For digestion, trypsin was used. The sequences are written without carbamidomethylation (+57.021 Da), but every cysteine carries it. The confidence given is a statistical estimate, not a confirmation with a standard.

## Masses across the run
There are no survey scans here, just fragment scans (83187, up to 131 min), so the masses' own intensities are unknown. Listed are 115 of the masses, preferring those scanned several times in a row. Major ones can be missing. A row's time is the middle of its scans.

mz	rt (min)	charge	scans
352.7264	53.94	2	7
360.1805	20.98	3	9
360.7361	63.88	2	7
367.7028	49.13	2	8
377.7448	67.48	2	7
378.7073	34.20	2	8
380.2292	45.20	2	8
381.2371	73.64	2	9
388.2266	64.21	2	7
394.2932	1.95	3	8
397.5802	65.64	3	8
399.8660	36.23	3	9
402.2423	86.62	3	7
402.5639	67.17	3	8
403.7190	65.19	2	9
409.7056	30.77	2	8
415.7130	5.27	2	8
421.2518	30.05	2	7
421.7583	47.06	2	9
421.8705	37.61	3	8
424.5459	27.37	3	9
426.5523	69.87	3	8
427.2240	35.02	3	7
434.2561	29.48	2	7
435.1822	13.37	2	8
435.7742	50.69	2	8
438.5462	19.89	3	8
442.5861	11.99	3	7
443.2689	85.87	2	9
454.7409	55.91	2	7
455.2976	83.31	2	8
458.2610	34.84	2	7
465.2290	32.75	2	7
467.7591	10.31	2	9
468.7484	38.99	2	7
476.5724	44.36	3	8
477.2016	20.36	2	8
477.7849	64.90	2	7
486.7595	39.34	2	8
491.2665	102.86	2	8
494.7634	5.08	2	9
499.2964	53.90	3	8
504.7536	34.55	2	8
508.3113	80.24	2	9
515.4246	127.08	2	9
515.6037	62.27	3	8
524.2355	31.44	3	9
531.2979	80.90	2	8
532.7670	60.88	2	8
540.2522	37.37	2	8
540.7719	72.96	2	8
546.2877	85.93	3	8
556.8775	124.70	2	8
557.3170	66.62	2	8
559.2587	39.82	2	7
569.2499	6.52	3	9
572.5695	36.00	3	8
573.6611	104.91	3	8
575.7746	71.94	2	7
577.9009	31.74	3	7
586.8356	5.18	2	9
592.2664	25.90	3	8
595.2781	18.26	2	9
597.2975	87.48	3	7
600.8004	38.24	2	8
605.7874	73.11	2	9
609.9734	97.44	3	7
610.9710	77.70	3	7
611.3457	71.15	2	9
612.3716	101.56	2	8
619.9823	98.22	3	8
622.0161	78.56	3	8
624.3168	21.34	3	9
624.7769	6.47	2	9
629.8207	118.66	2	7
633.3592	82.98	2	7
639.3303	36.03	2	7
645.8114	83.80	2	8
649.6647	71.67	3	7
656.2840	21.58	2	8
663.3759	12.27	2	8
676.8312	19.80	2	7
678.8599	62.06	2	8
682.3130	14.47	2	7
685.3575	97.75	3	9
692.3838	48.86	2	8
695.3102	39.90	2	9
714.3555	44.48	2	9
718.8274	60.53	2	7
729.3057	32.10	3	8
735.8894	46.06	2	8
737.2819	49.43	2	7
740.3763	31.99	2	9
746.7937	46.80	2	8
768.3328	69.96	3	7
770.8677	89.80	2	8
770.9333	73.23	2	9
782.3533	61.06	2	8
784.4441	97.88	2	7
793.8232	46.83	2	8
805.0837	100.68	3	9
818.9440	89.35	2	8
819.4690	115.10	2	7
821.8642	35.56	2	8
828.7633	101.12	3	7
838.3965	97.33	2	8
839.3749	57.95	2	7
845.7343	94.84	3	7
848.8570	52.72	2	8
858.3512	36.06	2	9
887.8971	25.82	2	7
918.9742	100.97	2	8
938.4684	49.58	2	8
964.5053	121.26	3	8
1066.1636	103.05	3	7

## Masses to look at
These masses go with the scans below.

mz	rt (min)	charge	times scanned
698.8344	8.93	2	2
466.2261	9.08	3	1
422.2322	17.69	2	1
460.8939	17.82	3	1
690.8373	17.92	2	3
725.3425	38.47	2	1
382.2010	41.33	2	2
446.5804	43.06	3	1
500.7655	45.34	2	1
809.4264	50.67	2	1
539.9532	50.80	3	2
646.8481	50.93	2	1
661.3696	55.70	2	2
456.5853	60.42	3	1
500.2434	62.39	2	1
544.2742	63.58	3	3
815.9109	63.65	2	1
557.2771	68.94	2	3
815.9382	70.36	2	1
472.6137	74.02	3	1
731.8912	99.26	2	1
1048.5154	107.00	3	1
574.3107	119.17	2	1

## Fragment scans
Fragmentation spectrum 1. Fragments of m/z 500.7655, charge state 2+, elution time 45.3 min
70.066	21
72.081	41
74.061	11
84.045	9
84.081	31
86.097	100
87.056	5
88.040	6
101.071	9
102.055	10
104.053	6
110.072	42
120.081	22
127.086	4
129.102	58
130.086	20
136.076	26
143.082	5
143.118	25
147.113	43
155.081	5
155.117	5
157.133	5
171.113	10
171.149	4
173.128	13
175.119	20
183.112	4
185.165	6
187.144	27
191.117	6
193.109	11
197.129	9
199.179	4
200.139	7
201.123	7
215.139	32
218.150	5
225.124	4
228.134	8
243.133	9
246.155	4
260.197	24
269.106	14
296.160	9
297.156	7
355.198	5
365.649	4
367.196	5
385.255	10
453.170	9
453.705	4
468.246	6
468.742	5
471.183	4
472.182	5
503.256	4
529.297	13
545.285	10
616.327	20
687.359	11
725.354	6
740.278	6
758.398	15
Interpreted peaks: y1 at 175.119; y3 at 385.255; y4 at 545.285; y5 at 616.327; y6 at 687.359; y7 at 758.398; b2 at 243.133; b2-H2O at 225.124; b3-H2O at 296.160; b4-H2O at 367.196; a1 at 102.055; a2 at 215.139; immonium P at 70.066; immonium E-H2O at 84.045; immonium L/I at 86.097
Match: ELAAACPLR (confidence 0.99)

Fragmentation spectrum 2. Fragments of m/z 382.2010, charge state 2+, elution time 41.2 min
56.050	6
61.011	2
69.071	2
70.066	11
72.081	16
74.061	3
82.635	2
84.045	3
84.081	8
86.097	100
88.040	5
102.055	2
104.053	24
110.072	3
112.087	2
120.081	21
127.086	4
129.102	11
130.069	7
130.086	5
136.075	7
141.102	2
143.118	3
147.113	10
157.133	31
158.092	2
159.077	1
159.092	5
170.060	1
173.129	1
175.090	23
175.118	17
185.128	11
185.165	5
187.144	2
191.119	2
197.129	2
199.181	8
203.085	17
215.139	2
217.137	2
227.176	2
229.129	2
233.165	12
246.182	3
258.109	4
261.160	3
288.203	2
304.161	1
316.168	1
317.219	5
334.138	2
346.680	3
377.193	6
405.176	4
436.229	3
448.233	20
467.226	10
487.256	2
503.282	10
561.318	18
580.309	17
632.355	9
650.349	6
Interpreted peaks: y1 at 175.118; y3 at 377.193; y4 at 448.233; y5 at 561.318; y6 at 632.355; b2 at 203.085; b3 at 316.168; y1-NH3 at 158.092; y2-NH3 at 229.129; a2 at 175.090; int AI-CO at 157.133; int AI at 185.128; immonium L/I at 86.097; immonium M at 104.053; immonium R-NH3 at 112.087
Match: MAIAMAR (confidence 0.99)

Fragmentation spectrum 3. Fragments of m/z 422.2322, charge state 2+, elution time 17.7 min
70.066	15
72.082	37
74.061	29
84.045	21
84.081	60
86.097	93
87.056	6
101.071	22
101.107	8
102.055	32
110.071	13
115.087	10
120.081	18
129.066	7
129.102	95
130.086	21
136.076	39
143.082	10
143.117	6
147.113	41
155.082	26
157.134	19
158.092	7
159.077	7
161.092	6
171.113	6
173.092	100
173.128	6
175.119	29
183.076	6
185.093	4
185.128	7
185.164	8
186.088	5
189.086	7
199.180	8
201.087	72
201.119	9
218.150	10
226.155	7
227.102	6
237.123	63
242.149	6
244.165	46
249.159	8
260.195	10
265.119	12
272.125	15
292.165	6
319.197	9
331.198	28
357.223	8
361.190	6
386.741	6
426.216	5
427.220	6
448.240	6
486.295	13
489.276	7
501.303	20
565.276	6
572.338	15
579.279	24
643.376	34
Interpreted peaks: y1 at 147.113; y2 at 244.165; y3 at 331.198; y5 at 501.303; y6 at 572.338; y7 at 643.376; b2 at 201.087; b3 at 272.125; y1-H2O at 129.102; y1-NH3 at 130.086; y2-H2O at 226.155; y5-H2O^2 at 242.149; b2-H2O at 183.076; a2 at 173.092; immonium P at 70.066; immonium E-H2O at 84.045; immonium K-NH3 at 84.081; immonium L/I at 86.097; immonium K at 101.107; immonium E at 102.055
Match: AEAAGISPK (confidence 0.99)

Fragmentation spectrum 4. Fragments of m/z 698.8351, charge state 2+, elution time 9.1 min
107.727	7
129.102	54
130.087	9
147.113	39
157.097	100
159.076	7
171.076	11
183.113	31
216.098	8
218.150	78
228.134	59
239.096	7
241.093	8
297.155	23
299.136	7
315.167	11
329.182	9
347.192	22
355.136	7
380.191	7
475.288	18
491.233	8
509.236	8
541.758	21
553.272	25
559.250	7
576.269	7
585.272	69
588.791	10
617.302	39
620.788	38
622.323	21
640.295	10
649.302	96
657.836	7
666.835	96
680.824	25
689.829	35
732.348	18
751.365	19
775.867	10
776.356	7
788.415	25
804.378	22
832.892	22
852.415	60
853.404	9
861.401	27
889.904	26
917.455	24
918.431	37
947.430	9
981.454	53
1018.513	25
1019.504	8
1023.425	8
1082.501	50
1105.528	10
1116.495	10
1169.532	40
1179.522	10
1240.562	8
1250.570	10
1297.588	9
Interpreted peaks: y1 at 147.113; y2 at 218.150; y3 at 347.192; y4 at 475.288; y5 at 622.323; y6 at 751.365; y7 at 852.415; y8 at 981.454; y8^2 at 491.233; y9 at 1082.501; y9^2 at 541.758; y10 at 1169.532; y10^2 at 585.272; y11 at 1240.562; y11^2 at 620.788; y12 at 1297.588; y12^2 at 649.302; b2 at 157.097; b3 at 228.134; b4 at 315.167; b11 at 1179.522; b12 at 1250.570; y1-NH3 at 130.087; y3-H2O at 329.182; y7-CH4SO at 788.415; y8-CH4SO at 917.455; y10-CH4SO^2 at 553.272; y10-H2O^2 at 576.269; y11-CH4SO^2 at 588.791; y12-CH4SO^2 at 617.302; y12-H2O^2 at 640.295; b4-H2O at 297.155; a2 at 129.102; prec-CH4SO^2 at 666.835; prec-H2O^2 at 689.829; int AS at 159.076; int GAS at 216.098
Match: VGASTETEM[+15.9949]KEAK (confidence 0.99)

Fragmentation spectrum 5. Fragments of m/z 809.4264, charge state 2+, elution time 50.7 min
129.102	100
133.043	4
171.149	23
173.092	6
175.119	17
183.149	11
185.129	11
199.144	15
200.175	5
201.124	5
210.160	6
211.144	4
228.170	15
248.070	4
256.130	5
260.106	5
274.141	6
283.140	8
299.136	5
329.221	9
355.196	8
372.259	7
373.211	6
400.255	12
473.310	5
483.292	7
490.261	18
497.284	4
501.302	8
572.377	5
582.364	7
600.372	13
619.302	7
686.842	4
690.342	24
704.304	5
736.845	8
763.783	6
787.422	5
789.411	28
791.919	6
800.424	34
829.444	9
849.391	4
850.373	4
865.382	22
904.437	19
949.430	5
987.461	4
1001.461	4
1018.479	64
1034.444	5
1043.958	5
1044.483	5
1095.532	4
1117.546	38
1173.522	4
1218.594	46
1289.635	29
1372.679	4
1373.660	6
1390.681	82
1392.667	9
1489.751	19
Interpreted peaks: y1 at 175.119; y4 at 490.261; y5 at 619.302; y6 at 690.342; y7 at 789.411; y8 at 904.437; y9 at 1018.479; y10 at 1117.546; y11 at 1218.594; y12 at 1289.635; y13 at 1390.681; y14 at 1489.751; b2 at 228.170; b3 at 329.221; b4 at 400.255; b5 at 501.302; b6 at 600.372; b8 at 829.444; y9-NH3 at 1001.461; y13-H2O at 1372.679; y13-NH3 at 1373.660; y13-H2O^2 at 686.842; b2-H2O at 210.160; b2-NH3 at 211.144; b5-H2O at 483.292; b6-H2O at 582.364; a2 at 200.175; a4 at 372.259; a5 at 473.310; a6 at 572.377; prec-H2O^2 at 800.424; int TA at 173.092; int VT at 201.124; int TAT-H2O at 256.130; int TAT at 274.141
Match: KVTATVNDVAESVER (confidence 0.99)

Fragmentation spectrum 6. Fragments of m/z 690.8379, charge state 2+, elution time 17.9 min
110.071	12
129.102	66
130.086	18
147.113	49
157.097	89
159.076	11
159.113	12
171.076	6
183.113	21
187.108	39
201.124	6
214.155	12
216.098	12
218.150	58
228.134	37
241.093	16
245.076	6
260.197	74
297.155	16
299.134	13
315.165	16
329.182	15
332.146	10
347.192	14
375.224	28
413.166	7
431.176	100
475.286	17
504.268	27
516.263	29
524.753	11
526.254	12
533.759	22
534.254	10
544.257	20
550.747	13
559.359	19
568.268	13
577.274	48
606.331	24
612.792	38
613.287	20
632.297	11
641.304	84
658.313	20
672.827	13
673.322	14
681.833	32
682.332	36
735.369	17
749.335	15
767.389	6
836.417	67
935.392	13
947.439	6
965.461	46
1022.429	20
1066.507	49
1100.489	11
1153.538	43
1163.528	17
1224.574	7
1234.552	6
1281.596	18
Relative to scan 4, this peptide measures about 15.99 Da lighter. Shared peaks include scan 4's b2, b3, b4, y1, y2, y3 and y4. Moved by the same mass: scan 4's b11 to 1163.528, b12 to 1234.552, y5 to 606.331, y6 to 735.369, y7 to 836.417.
Interpreted peaks: y1 at 147.113; y2 at 218.150; y3 at 347.192; y4 at 475.286; y5 at 606.331; y6 at 735.369; y7 at 836.417; y8 at 965.461; y9 at 1066.507; y9^2 at 533.759; y10 at 1153.538; y10^2 at 577.274; y11 at 1224.574; y11^2 at 612.792; y12 at 1281.596; y12^2 at 641.304; b2 at 157.097; b3 at 228.134; b4 at 315.165; b11 at 1163.528; b12 at 1234.552; y1-NH3 at 130.086; y2-NH3 at 201.124; y3-H2O at 329.182; y9-H2O^2 at 524.753; y10-H2O^2 at 568.268; y12-H2O^2 at 632.297; b4-H2O at 297.155; a2 at 129.102; prec-H2O^2 at 681.833; int AS at 159.076; int GAS at 216.098; int TET at 332.146; prec-H2O^2 iso1 at 682.332
Match: VGASTETEMKEAK (confidence 0.99)

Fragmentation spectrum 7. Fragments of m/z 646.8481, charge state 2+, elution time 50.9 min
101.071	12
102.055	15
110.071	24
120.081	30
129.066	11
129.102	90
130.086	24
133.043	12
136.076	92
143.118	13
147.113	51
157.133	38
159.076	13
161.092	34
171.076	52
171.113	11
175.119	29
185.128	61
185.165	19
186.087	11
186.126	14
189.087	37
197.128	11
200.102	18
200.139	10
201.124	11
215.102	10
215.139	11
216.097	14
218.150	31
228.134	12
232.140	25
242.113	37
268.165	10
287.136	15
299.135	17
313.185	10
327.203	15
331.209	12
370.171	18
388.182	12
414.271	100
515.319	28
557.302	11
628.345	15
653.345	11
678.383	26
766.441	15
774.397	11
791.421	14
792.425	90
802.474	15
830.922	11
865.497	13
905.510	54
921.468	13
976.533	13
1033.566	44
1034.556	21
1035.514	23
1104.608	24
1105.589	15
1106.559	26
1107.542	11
Interpreted peaks: y1 at 147.113; y2 at 218.150; y4 at 414.271; y5 at 515.319; y6 at 678.383; y7 at 792.425; y8 at 905.510; y10 at 1033.566; y11 at 1104.608; b2 at 189.087; b5 at 388.182; y1-H2O at 129.102; y1-NH3 at 130.086; y2-H2O at 200.139; y2-NH3 at 201.124; b2-H2O at 171.076; b3-H2O at 242.113; b4-H2O at 299.135; b5-H2O at 370.171; a2 at 161.092; int AG-CO at 101.071; int AG at 129.066; int VA-CO at 143.118; int AL-CO at 157.133; int SA at 159.076; int VA at 171.113; int AL at 185.128; int PV at 197.128; int AGA at 200.102; int SAG at 216.097; int LN at 228.134; int PVA at 268.165; int SAGA at 287.136; int AGAL at 313.185; immonium Y at 136.076
Match: TSAGALNYTPVAK (confidence 0.50) / TSAGAINYTPVAK (confidence 0.50)
The I/L forms fit the peaks equally well.

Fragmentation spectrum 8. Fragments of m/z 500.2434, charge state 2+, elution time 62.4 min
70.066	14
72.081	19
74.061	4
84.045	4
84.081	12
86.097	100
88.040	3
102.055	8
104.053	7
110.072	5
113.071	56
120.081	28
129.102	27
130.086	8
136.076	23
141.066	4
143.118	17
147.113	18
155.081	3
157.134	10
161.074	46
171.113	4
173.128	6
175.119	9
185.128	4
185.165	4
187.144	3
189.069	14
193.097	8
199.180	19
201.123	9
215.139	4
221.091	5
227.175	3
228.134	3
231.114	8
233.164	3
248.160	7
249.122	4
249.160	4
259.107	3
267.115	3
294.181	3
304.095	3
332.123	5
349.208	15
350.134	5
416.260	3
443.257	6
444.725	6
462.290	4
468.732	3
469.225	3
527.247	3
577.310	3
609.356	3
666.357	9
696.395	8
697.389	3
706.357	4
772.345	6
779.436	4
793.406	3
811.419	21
Interpreted peaks: y1 at 147.113; y2 at 248.160; y3 at 349.208; y4 at 462.290; y5 at 609.356; y6 at 696.395; y7 at 811.419; b2 at 189.069; b3 at 304.095; y1-H2O at 129.102; y1-NH3 at 130.086; y7-H2O at 793.406; a2 at 161.074; int IT-CO at 187.144; int IT at 215.139; int DSF-H2O at 332.123; int DSF at 350.134; immonium T at 74.061; immonium K-NH3 at 84.081; immonium L/I at 86.097; immonium D at 88.040; immonium M at 104.053; immonium F at 120.081
Match: GMDSFITTK (confidence 0.99)

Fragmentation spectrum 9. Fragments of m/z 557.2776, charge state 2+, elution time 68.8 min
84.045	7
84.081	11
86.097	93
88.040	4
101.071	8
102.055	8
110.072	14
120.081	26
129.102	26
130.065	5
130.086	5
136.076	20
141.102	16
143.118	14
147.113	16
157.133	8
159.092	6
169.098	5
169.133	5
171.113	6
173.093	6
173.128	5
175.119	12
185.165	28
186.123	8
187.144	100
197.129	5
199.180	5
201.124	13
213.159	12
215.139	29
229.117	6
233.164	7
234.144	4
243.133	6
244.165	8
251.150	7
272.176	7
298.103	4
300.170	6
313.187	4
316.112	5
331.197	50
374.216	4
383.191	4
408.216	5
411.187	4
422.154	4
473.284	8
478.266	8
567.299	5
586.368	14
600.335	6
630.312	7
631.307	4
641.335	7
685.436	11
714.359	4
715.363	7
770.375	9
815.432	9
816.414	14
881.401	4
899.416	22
Interpreted peaks: y1 at 147.113; y2 at 234.144; y3 at 331.197; y4 at 478.266; y5 at 641.335; y6 at 770.375; y7 at 899.416; b2 at 215.139; y1-H2O at 129.102; y1-NH3 at 130.086; y3-H2O at 313.187; y7-H2O at 881.401; b2-H2O at 197.129; a2 at 187.144; int LE at 243.133; int EEY at 422.154; immonium E-H2O at 84.045; immonium K-NH3 at 84.081; immonium L/I at 86.097; immonium E at 102.055; immonium F at 120.081; immonium Y at 136.076
Match: TLEEYFPSK (confidence 0.99)
Probable second peptide in the scan: EADIVIVAAGR (2+), giving y1 at 175.119; b3 at 316.112; y4 at 374.216; y5 at 473.284; y6 at 586.368; y7 at 685.436

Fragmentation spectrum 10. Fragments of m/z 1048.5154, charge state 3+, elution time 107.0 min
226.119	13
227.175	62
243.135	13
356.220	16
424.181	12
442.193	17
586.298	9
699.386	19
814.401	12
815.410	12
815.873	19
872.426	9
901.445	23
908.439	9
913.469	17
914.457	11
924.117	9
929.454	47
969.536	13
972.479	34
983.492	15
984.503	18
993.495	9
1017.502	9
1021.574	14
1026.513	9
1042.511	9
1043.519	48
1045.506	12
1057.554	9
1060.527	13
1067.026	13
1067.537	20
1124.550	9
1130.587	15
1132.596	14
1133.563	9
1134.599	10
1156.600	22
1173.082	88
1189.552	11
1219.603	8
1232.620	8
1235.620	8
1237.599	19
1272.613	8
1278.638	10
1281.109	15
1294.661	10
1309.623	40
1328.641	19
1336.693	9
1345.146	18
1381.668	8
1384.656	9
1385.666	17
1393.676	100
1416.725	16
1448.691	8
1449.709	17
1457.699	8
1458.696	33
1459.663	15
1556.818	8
Interpreted peaks: y4 at 586.298; y5 at 699.386; y6 at 814.401; y7 at 901.445; y8 at 972.479; y9 at 1043.519; y10 at 1156.600; y12 at 1328.641; y13 at 1457.699; y19^2 at 1067.026; y20^2 at 1124.550; y21^2 at 1173.082; y22^2 at 1237.599; y23^2 at 1281.109; y24^2 at 1309.623; y25^2 at 1345.146; y26^2 at 1393.676; y26^3 at 929.454; b2 at 227.175; b3 at 356.220; b19^2 at 993.495; b25^2 at 1278.638; y18-H2O^2 at 984.503; y23-NH3^2 at 1272.613; y26-H2O^2 at 1384.656; int PAG at 226.119; int LE at 243.135; int PAGSE at 442.193; y6 iso1 at 815.410; y19^2 iso1 at 1067.537; y13 iso1 at 1458.696
Match: LLEPAGSEPDFTRGTLEGDIAASDITFYR selected as M+2 (confidence 0.99)

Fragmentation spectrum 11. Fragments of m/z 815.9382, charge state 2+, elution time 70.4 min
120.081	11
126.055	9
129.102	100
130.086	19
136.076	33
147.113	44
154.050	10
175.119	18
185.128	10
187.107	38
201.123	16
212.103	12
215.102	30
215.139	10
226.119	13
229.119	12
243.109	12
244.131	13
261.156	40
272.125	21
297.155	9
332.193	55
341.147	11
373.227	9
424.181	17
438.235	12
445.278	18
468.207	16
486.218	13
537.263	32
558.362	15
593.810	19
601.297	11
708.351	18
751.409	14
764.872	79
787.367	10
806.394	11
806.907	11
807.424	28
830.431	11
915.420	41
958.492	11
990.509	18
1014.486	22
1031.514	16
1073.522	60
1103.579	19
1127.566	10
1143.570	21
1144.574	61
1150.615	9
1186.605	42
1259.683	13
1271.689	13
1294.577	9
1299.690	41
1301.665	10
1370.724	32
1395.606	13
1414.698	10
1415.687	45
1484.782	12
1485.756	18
Interpreted peaks: y1 at 147.113; y2 at 261.156; y3 at 332.193; y4 at 445.278; y5 at 558.362; b8 at 830.431; b9 at 958.492; b10 at 1073.522; b10^2 at 537.263; b11 at 1186.605; b11^2 at 593.810; b12 at 1299.690; b13 at 1370.724; b14 at 1484.782; y1-H2O at 129.102; y1-NH3 at 130.086; y2-NH3 at 244.131; a12 at 1271.689; prec-NH3^2 at 807.424
Match: SRIESGSLQDLIANK (confidence 0.98)

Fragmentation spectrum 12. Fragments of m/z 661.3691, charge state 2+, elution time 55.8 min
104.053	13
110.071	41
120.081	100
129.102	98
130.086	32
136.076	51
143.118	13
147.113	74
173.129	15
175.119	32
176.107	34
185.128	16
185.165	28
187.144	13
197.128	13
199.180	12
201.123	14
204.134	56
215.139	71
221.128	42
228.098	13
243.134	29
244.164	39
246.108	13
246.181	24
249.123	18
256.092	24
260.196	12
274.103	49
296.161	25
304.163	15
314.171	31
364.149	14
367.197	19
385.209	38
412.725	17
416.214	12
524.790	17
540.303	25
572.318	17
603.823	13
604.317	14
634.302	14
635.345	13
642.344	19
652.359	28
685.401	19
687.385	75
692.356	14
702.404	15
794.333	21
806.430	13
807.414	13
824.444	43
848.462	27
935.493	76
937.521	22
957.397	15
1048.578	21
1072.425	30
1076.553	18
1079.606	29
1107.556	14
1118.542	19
Interpreted peaks: y1 at 147.113; y2 at 246.181; y6 at 687.385; y7 at 824.444; y7^2 at 412.725; y8 at 937.521; y10 at 1079.606; y10^2 at 540.303; b2 at 243.134; b3 at 314.171; b4 at 385.209; b6 at 635.345; b10 at 1076.553; y1-H2O at 129.102; y1-NH3 at 130.086; y7-NH3 at 807.414; b3-H2O at 296.161; b4-H2O at 367.197; a2 at 215.139; prec-H2O^2 at 652.359; immonium M at 104.053; immonium H at 110.071
Match: EIAAIHPNMVVK (confidence 0.99)
Probable second peptide in the scan: DGTLSYLRPDGK (2+), giving y2 at 204.134; b3 at 274.103; y4 at 416.214; y5 at 572.318; y6 at 685.401; y7 at 848.462; y8 at 935.493; y9 at 1048.578; b10 at 1118.542

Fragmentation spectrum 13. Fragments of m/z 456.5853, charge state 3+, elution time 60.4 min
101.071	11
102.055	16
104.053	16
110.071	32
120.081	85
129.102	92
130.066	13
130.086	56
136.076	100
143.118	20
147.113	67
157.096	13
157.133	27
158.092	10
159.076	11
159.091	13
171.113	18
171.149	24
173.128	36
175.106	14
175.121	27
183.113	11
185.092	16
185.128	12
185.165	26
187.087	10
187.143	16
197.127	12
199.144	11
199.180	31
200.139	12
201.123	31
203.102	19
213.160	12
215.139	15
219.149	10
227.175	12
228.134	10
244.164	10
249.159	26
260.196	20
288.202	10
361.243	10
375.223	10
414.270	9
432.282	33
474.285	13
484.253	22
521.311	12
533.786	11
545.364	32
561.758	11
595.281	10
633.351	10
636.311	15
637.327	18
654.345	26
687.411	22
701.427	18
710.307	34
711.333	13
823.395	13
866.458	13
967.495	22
Interpreted peaks: y1 at 147.113; y2 at 260.196; y3 at 361.243; y4 at 432.282; y5 at 545.364; b2 at 201.123; b5 at 595.281; b6 at 710.307; b7 at 823.395; y1-H2O at 129.102; y1-NH3 at 130.086; y4-H2O at 414.270; b2-H2O at 183.113; a2 at 173.128; immonium Q at 101.071; immonium E at 102.055; immonium H at 110.071
Match: SLHQEDIIATIK (confidence 0.90)

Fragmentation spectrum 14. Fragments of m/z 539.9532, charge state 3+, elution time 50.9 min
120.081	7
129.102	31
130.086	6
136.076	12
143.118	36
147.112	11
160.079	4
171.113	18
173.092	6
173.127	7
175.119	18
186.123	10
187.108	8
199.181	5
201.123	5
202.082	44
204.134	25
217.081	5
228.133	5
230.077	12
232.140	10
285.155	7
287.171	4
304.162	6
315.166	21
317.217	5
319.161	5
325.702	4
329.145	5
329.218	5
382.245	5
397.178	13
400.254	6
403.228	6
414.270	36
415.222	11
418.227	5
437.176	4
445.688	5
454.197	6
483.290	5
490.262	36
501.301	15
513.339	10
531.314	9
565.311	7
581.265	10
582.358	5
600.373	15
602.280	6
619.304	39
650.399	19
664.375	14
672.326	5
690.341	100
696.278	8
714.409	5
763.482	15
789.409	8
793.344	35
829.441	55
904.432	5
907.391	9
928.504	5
The same neutral mass as scan 5, in a different charge state and at about the same time. The peaks in common include scan 5's b6, b8, y1, y4, y5, y6, y7 and y8.
Interpreted peaks: y1 at 175.119; y2 at 304.162; y3 at 403.228; y4 at 490.262; y5 at 619.304; y6 at 690.341; y7 at 789.409; y8 at 904.432; b3 at 329.218; b4 at 400.254; b5 at 501.301; b6 at 600.373; b7 at 714.409; b8 at 829.441; b8^2 at 415.222; b9 at 928.504; y5-NH3 at 602.280; y6-H2O at 672.326; b4-H2O at 382.245; b5-H2O at 483.290; b6-H2O at 582.358; int VA-CO at 143.118; int VA at 171.113; int TA at 173.092; int VT-CO at 173.127; int SV at 187.108; int VT at 201.123; int ND-CO at 202.082; int ES at 217.081; int ND at 230.077; int TVN at 315.166; int VND at 329.145
Match: KVTATVNDVAESVER (confidence 0.99)

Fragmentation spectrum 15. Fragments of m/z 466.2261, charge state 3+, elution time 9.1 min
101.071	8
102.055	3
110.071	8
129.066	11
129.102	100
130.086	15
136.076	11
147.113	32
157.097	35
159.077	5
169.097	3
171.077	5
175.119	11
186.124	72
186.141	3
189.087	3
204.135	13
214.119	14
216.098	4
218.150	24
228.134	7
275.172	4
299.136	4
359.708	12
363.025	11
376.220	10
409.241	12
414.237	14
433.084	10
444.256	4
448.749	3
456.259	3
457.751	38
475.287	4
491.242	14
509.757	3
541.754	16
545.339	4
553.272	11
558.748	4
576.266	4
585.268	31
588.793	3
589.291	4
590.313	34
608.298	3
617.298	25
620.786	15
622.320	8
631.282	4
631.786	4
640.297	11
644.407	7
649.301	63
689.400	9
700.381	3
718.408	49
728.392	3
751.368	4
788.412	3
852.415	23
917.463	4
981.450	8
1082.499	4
The same neutral mass as scan 4, in a different charge state and at about the same time. Recurring here: scan 4's y6, y7, y8, y9, y9^2, y10^2, y11^2 and y12^2.
Interpreted peaks: y1 at 147.113; y2 at 218.150; y4 at 475.287; y5 at 622.320; y6 at 751.368; y7 at 852.415; y8 at 981.450; y9 at 1082.499; y9^2 at 541.754; y10^2 at 585.268; y11^2 at 620.786; y12^2 at 649.301; b2 at 157.097; b3 at 228.134; y1-NH3 at 130.086; y7-CH4SO at 788.412; y9-CH4SO^2 at 509.757; y10-CH4SO^2 at 553.272; y10-H2O^2 at 576.266; y11-CH4SO^2 at 588.793; y12-CH4SO^2 at 617.298; y12-H2O^2 at 640.297; a2 at 129.102; int GA-CO at 101.071; int GA at 129.066; int AS at 159.077; int ST-H2O at 171.077; int ST at 189.087; int GAS at 216.098; immonium E at 102.055; y11-CH4SO^2 iso1 at 589.291
Match: VGASTETEM[+15.9949]KEAK (confidence 0.99)

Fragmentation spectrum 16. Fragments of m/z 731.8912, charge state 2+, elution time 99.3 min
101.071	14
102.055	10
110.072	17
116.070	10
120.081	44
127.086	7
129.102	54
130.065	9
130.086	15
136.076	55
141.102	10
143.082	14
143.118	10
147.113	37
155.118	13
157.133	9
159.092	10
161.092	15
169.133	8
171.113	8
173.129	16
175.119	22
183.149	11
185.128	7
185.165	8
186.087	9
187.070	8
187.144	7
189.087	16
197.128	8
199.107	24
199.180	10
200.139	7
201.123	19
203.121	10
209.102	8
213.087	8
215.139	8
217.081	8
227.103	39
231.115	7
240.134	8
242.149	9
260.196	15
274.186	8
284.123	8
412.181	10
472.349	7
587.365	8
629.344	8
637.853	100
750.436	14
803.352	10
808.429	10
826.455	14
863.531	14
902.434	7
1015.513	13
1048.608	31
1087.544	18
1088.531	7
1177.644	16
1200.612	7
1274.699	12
Interpreted peaks: y1 at 147.113; y2 at 260.196; y4 at 472.349; y6 at 750.436; y7 at 863.531; y9 at 1048.608; y10 at 1177.644; y11 at 1274.699; y11^2 at 637.853; b2 at 189.087; y1-H2O at 129.102; y1-NH3 at 130.086; y11-NH3^2 at 629.344; a2 at 161.092; int PEG at 284.123; int PEGQ at 412.181; immonium Q at 101.071; immonium E at 102.055; immonium Y at 136.076
Match: STPEGQLYDVLIK (confidence 0.99)

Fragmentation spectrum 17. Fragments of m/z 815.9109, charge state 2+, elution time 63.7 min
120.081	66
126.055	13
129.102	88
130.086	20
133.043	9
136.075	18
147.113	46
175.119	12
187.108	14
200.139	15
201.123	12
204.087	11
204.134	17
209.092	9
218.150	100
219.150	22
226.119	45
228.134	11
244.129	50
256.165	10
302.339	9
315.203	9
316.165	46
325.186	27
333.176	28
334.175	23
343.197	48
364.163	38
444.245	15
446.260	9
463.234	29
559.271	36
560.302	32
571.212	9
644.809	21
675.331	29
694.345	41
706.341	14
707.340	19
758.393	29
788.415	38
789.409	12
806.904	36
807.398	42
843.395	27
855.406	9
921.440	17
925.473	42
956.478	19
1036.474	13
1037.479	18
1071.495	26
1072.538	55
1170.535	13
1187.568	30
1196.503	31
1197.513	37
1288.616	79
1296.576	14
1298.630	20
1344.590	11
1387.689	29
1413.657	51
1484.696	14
Interpreted peaks: y1 at 147.113; y2 at 218.150; y3 at 333.176; y4 at 446.260; y5 at 560.302; y6 at 675.331; y7 at 788.415; y8 at 925.473; y8^2 at 463.234; y9 at 1072.538; y10 at 1187.568; y11 at 1288.616; y11^2 at 644.809; y12 at 1387.689; y12^2 at 694.345; y13^2 at 758.393; b2 at 244.129; b3 at 343.197; b4 at 444.245; b5 at 559.271; b6 at 706.341; b7 at 843.395; b8 at 956.478; b11 at 1298.630; b12 at 1413.657; b12^2 at 707.340; b13 at 1484.696; y1-H2O at 129.102; y1-NH3 at 130.086; y2-H2O at 200.139; y2-NH3 at 201.123; y10-NH3 at 1170.535; b2-H2O at 226.119; b3-H2O at 325.186; a3 at 315.203; prec-H2O^2 at 806.904; prec-NH3^2 at 807.398; int NL at 228.134; immonium F at 120.081
Match: DKVTDFHLDNLDAK (confidence 0.99)

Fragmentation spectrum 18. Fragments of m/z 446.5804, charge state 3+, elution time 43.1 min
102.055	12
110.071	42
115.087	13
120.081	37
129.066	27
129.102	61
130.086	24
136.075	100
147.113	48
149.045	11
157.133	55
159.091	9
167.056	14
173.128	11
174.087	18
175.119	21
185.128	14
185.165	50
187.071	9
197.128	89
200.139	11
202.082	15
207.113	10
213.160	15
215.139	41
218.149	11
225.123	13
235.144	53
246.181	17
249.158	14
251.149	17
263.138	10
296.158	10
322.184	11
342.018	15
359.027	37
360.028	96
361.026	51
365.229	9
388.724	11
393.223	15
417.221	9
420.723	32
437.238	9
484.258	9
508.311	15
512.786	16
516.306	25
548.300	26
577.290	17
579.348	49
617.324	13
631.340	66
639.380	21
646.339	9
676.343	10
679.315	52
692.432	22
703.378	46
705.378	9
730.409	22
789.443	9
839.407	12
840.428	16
Compared with scan 12, the neutral mass is about 16.00 Da heavier. Recurring here: that scan's y1 and y2. Moved by the same mass, divided by the ion's charge: scan 12's y6 to 703.378, y7 to 840.428, y7^2 to 420.723, y10^2 to 548.300.
Interpreted peaks: y1 at 147.113; y2 at 246.181; y3^2 at 173.128; y6 at 703.378; y7 at 840.428; y7^2 at 420.723; y9^2 at 512.786; y10^2 at 548.300; y1-H2O at 129.102; y1-NH3 at 130.086; y6-CH4SO at 639.380; y7-CH4SO^2 at 388.724; y10-CH4SO^2 at 516.306; b2-H2O at 225.123; b3-H2O at 296.158; a1 at 102.055; a2 at 215.139; int AIH at 322.184; int AAIH at 393.223; immonium H at 110.071
Match: EIAAIHPNM[+15.9949]VVK (confidence 0.99)

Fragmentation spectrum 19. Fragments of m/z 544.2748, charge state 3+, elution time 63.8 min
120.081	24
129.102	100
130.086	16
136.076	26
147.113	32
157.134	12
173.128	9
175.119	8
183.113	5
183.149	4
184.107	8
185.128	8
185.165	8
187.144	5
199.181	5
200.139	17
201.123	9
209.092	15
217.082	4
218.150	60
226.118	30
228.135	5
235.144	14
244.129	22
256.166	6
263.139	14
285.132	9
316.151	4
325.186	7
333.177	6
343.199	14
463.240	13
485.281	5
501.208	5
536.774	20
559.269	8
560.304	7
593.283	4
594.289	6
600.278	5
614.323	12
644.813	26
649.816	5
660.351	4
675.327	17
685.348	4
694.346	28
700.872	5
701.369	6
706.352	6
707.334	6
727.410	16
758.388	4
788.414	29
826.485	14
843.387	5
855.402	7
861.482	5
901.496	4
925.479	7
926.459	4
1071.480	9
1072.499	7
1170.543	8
Same neutral mass as scan 17, at another charge and at about the same time. Recurring here: that scan's y5, y6, y7, y8, y8^2, y11^2, y12^2 and y13^2.
Interpreted peaks: y1 at 147.113; y2 at 218.150; y3 at 333.177; y5 at 560.304; y6 at 675.327; y7 at 788.414; y8 at 925.479; y8^2 at 463.240; y9^2 at 536.774; y10^2 at 594.289; y11^2 at 644.813; y12^2 at 694.346; y13^2 at 758.388; b2 at 244.129; b3 at 343.199; b5 at 559.269; b7 at 843.387; b10^2 at 593.283; b11^2 at 649.816; b12^2 at 707.334; y1-H2O at 129.102; y1-NH3 at 130.086; y2-H2O at 200.139; y2-NH3 at 201.123; y3-NH3 at 316.151; y10-NH3 at 1170.543; y12-H2O^2 at 685.348; b2-H2O at 226.118; b3-H2O at 325.186; int TD at 217.082; int NL at 228.135; int FH at 285.132; int TDFH at 501.208; immonium F at 120.081
Match: DKVTDFHLDNLDAK (confidence 0.99)

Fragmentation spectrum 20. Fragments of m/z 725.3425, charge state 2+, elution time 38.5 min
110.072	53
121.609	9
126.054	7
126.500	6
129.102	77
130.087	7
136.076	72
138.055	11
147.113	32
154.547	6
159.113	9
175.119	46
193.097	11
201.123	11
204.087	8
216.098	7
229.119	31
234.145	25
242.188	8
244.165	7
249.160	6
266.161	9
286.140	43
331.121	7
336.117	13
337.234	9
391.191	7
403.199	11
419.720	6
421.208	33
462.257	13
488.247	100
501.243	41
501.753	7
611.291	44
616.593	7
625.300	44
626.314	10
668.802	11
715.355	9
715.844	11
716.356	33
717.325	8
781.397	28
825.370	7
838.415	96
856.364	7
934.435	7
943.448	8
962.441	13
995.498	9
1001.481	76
Interpreted peaks: y1 at 175.119; y3 at 391.191; y4 at 488.247; y5 at 625.300; y7 at 781.397; y8 at 838.415; y8^2 at 419.720; y9 at 1001.481; y9^2 at 501.243; y11^2 at 611.291; y12^2 at 668.802; b2 at 229.119; b3 at 286.140; b8 at 825.370; b9 at 962.441; a2 at 201.123; int DGY at 336.117; immonium H at 110.072; immonium Y at 136.076
Match: LDGYYGGVHPSER (confidence 0.99)

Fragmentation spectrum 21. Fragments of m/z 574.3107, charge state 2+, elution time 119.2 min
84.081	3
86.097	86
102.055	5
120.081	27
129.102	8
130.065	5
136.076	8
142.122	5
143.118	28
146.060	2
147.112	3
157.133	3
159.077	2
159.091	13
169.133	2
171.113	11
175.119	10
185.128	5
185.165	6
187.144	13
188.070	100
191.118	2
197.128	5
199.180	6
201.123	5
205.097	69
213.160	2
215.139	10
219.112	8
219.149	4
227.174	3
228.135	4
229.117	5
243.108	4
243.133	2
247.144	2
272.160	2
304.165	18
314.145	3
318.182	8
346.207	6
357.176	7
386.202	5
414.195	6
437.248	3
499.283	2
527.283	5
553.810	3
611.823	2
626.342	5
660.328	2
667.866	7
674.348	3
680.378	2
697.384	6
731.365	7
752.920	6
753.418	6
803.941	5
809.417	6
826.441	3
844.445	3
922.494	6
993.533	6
Interpreted peaks: y1 at 205.097; y2 at 304.165; b2 at 171.113; b3 at 228.135; b5 at 414.195; b6 at 527.283; b7 at 626.342; b8 at 697.384; b9 at 844.445; b9-H2O at 826.441; a2 at 143.118; a5 at 386.202; a6 at 499.283; int IV-CO at 185.165; int AF-CO at 191.118; int IV at 213.160; int EI-CO at 215.139; int AF at 219.112; int FV-CO at 219.149; int EI at 243.133; int FV at 247.144; int VAF at 318.182; int IGGE at 357.176; immonium L/I at 86.097; immonium E at 102.055; immonium F at 120.081; immonium W at 159.091
Match: GIGGEIVAFVW (confidence 0.95)

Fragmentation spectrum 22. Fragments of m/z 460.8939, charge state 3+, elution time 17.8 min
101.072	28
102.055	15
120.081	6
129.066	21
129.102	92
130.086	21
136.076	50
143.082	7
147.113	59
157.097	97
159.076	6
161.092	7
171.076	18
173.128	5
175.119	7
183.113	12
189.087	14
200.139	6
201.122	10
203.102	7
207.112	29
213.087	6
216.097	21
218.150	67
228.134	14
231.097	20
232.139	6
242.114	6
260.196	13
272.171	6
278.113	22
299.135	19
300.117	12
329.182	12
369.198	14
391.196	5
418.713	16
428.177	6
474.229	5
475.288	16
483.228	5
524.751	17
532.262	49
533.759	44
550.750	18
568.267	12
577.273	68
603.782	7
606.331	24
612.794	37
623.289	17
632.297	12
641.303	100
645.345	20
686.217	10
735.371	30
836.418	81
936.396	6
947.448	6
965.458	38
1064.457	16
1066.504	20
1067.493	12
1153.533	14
The same neutral mass as scan 6, at another charge and at about the same time. Shared peaks include scan 6's y7, y8, y9, y9^2, y10, y10^2, y11^2 and y12^2.
Interpreted peaks: y1 at 147.113; y2 at 218.150; y4 at 475.288; y5 at 606.331; y6 at 735.371; y7 at 836.418; y7^2 at 418.713; y8 at 965.458; y8^2 at 483.228; y9 at 1066.504; y9^2 at 533.759; y10 at 1153.533; y10^2 at 577.273; y11^2 at 612.794; y12^2 at 641.303; b2 at 157.097; b3 at 228.134; y1-NH3 at 130.086; y2-NH3 at 201.122; y3-H2O at 329.182; y8-H2O at 947.448; y8-H2O^2 at 474.229; y9-H2O^2 at 524.751; y10-H2O^2 at 568.267; y11-H2O^2 at 603.782; y12-H2O^2 at 632.297; a2 at 129.102; a3 at 200.139; int GA-CO at 101.072; int GA at 129.066; int AS at 159.076; int ST-CO at 161.092; int ST-H2O at 171.076; int ST at 189.087; int TE-CO at 203.102; int TE-H2O at 213.087; int GAS at 216.097; int TE at 231.097; immonium E at 102.055
Match: VGASTETEMKEAK (confidence 0.99)

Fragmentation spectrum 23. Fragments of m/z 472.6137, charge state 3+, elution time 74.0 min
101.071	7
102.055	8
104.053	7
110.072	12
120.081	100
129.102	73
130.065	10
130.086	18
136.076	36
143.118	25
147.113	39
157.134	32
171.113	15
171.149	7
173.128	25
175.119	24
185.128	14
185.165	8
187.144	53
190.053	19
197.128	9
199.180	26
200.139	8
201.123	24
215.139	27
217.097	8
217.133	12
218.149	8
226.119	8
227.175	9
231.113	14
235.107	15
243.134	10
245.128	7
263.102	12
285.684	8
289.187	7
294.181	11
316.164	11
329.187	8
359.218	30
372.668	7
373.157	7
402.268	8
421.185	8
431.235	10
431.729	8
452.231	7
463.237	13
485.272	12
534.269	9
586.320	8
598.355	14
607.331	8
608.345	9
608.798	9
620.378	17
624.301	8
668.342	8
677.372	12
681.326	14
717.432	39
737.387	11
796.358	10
Interpreted peaks: y1 at 147.113; y2 at 218.149; y3 at 289.187; y4 at 402.268; y6 at 620.378; y7 at 717.432; y7^2 at 359.218; b5 at 485.272; b6 at 598.355; y1-H2O at 129.102; y1-NH3 at 130.086; y2-H2O at 200.139; y2-NH3 at 201.123; int PFA at 316.164; immonium F at 120.081
Match: LKDAGITPFALAAK (confidence 0.99)

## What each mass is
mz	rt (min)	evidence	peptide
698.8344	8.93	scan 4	VGASTETEM[+15.9949]KEAK
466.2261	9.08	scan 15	VGASTETEM[+15.9949]KEAK
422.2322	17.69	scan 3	AEAAGISPK
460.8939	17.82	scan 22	VGASTETEMKEAK
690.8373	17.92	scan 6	VGASTETEMKEAK
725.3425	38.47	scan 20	LDGYYGGVHPSER
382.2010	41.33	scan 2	MAIAMAR
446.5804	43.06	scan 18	EIAAIHPNM[+15.9949]VVK
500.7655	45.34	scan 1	ELAAACPLR
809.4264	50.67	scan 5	KVTATVNDVAESVER
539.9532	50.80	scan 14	KVTATVNDVAESVER
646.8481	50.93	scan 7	TSAGALNYTPVAK (I or L uncertain)
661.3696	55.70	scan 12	EIAAIHPNMVVK
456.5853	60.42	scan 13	SLHQEDIIATIK
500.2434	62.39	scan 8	GMDSFITTK
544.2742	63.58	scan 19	DKVTDFHLDNLDAK
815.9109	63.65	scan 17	DKVTDFHLDNLDAK
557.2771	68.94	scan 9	TLEEYFPSK
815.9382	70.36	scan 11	SRIESGSLQDLIANK
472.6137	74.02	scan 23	LKDAGITPFALAAK
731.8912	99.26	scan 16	STPEGQLYDVLIK
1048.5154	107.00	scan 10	LLEPAGSEPDFTRGTLEGDIAASDITFYR selected as M+2
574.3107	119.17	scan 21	GIGGEIVAFVW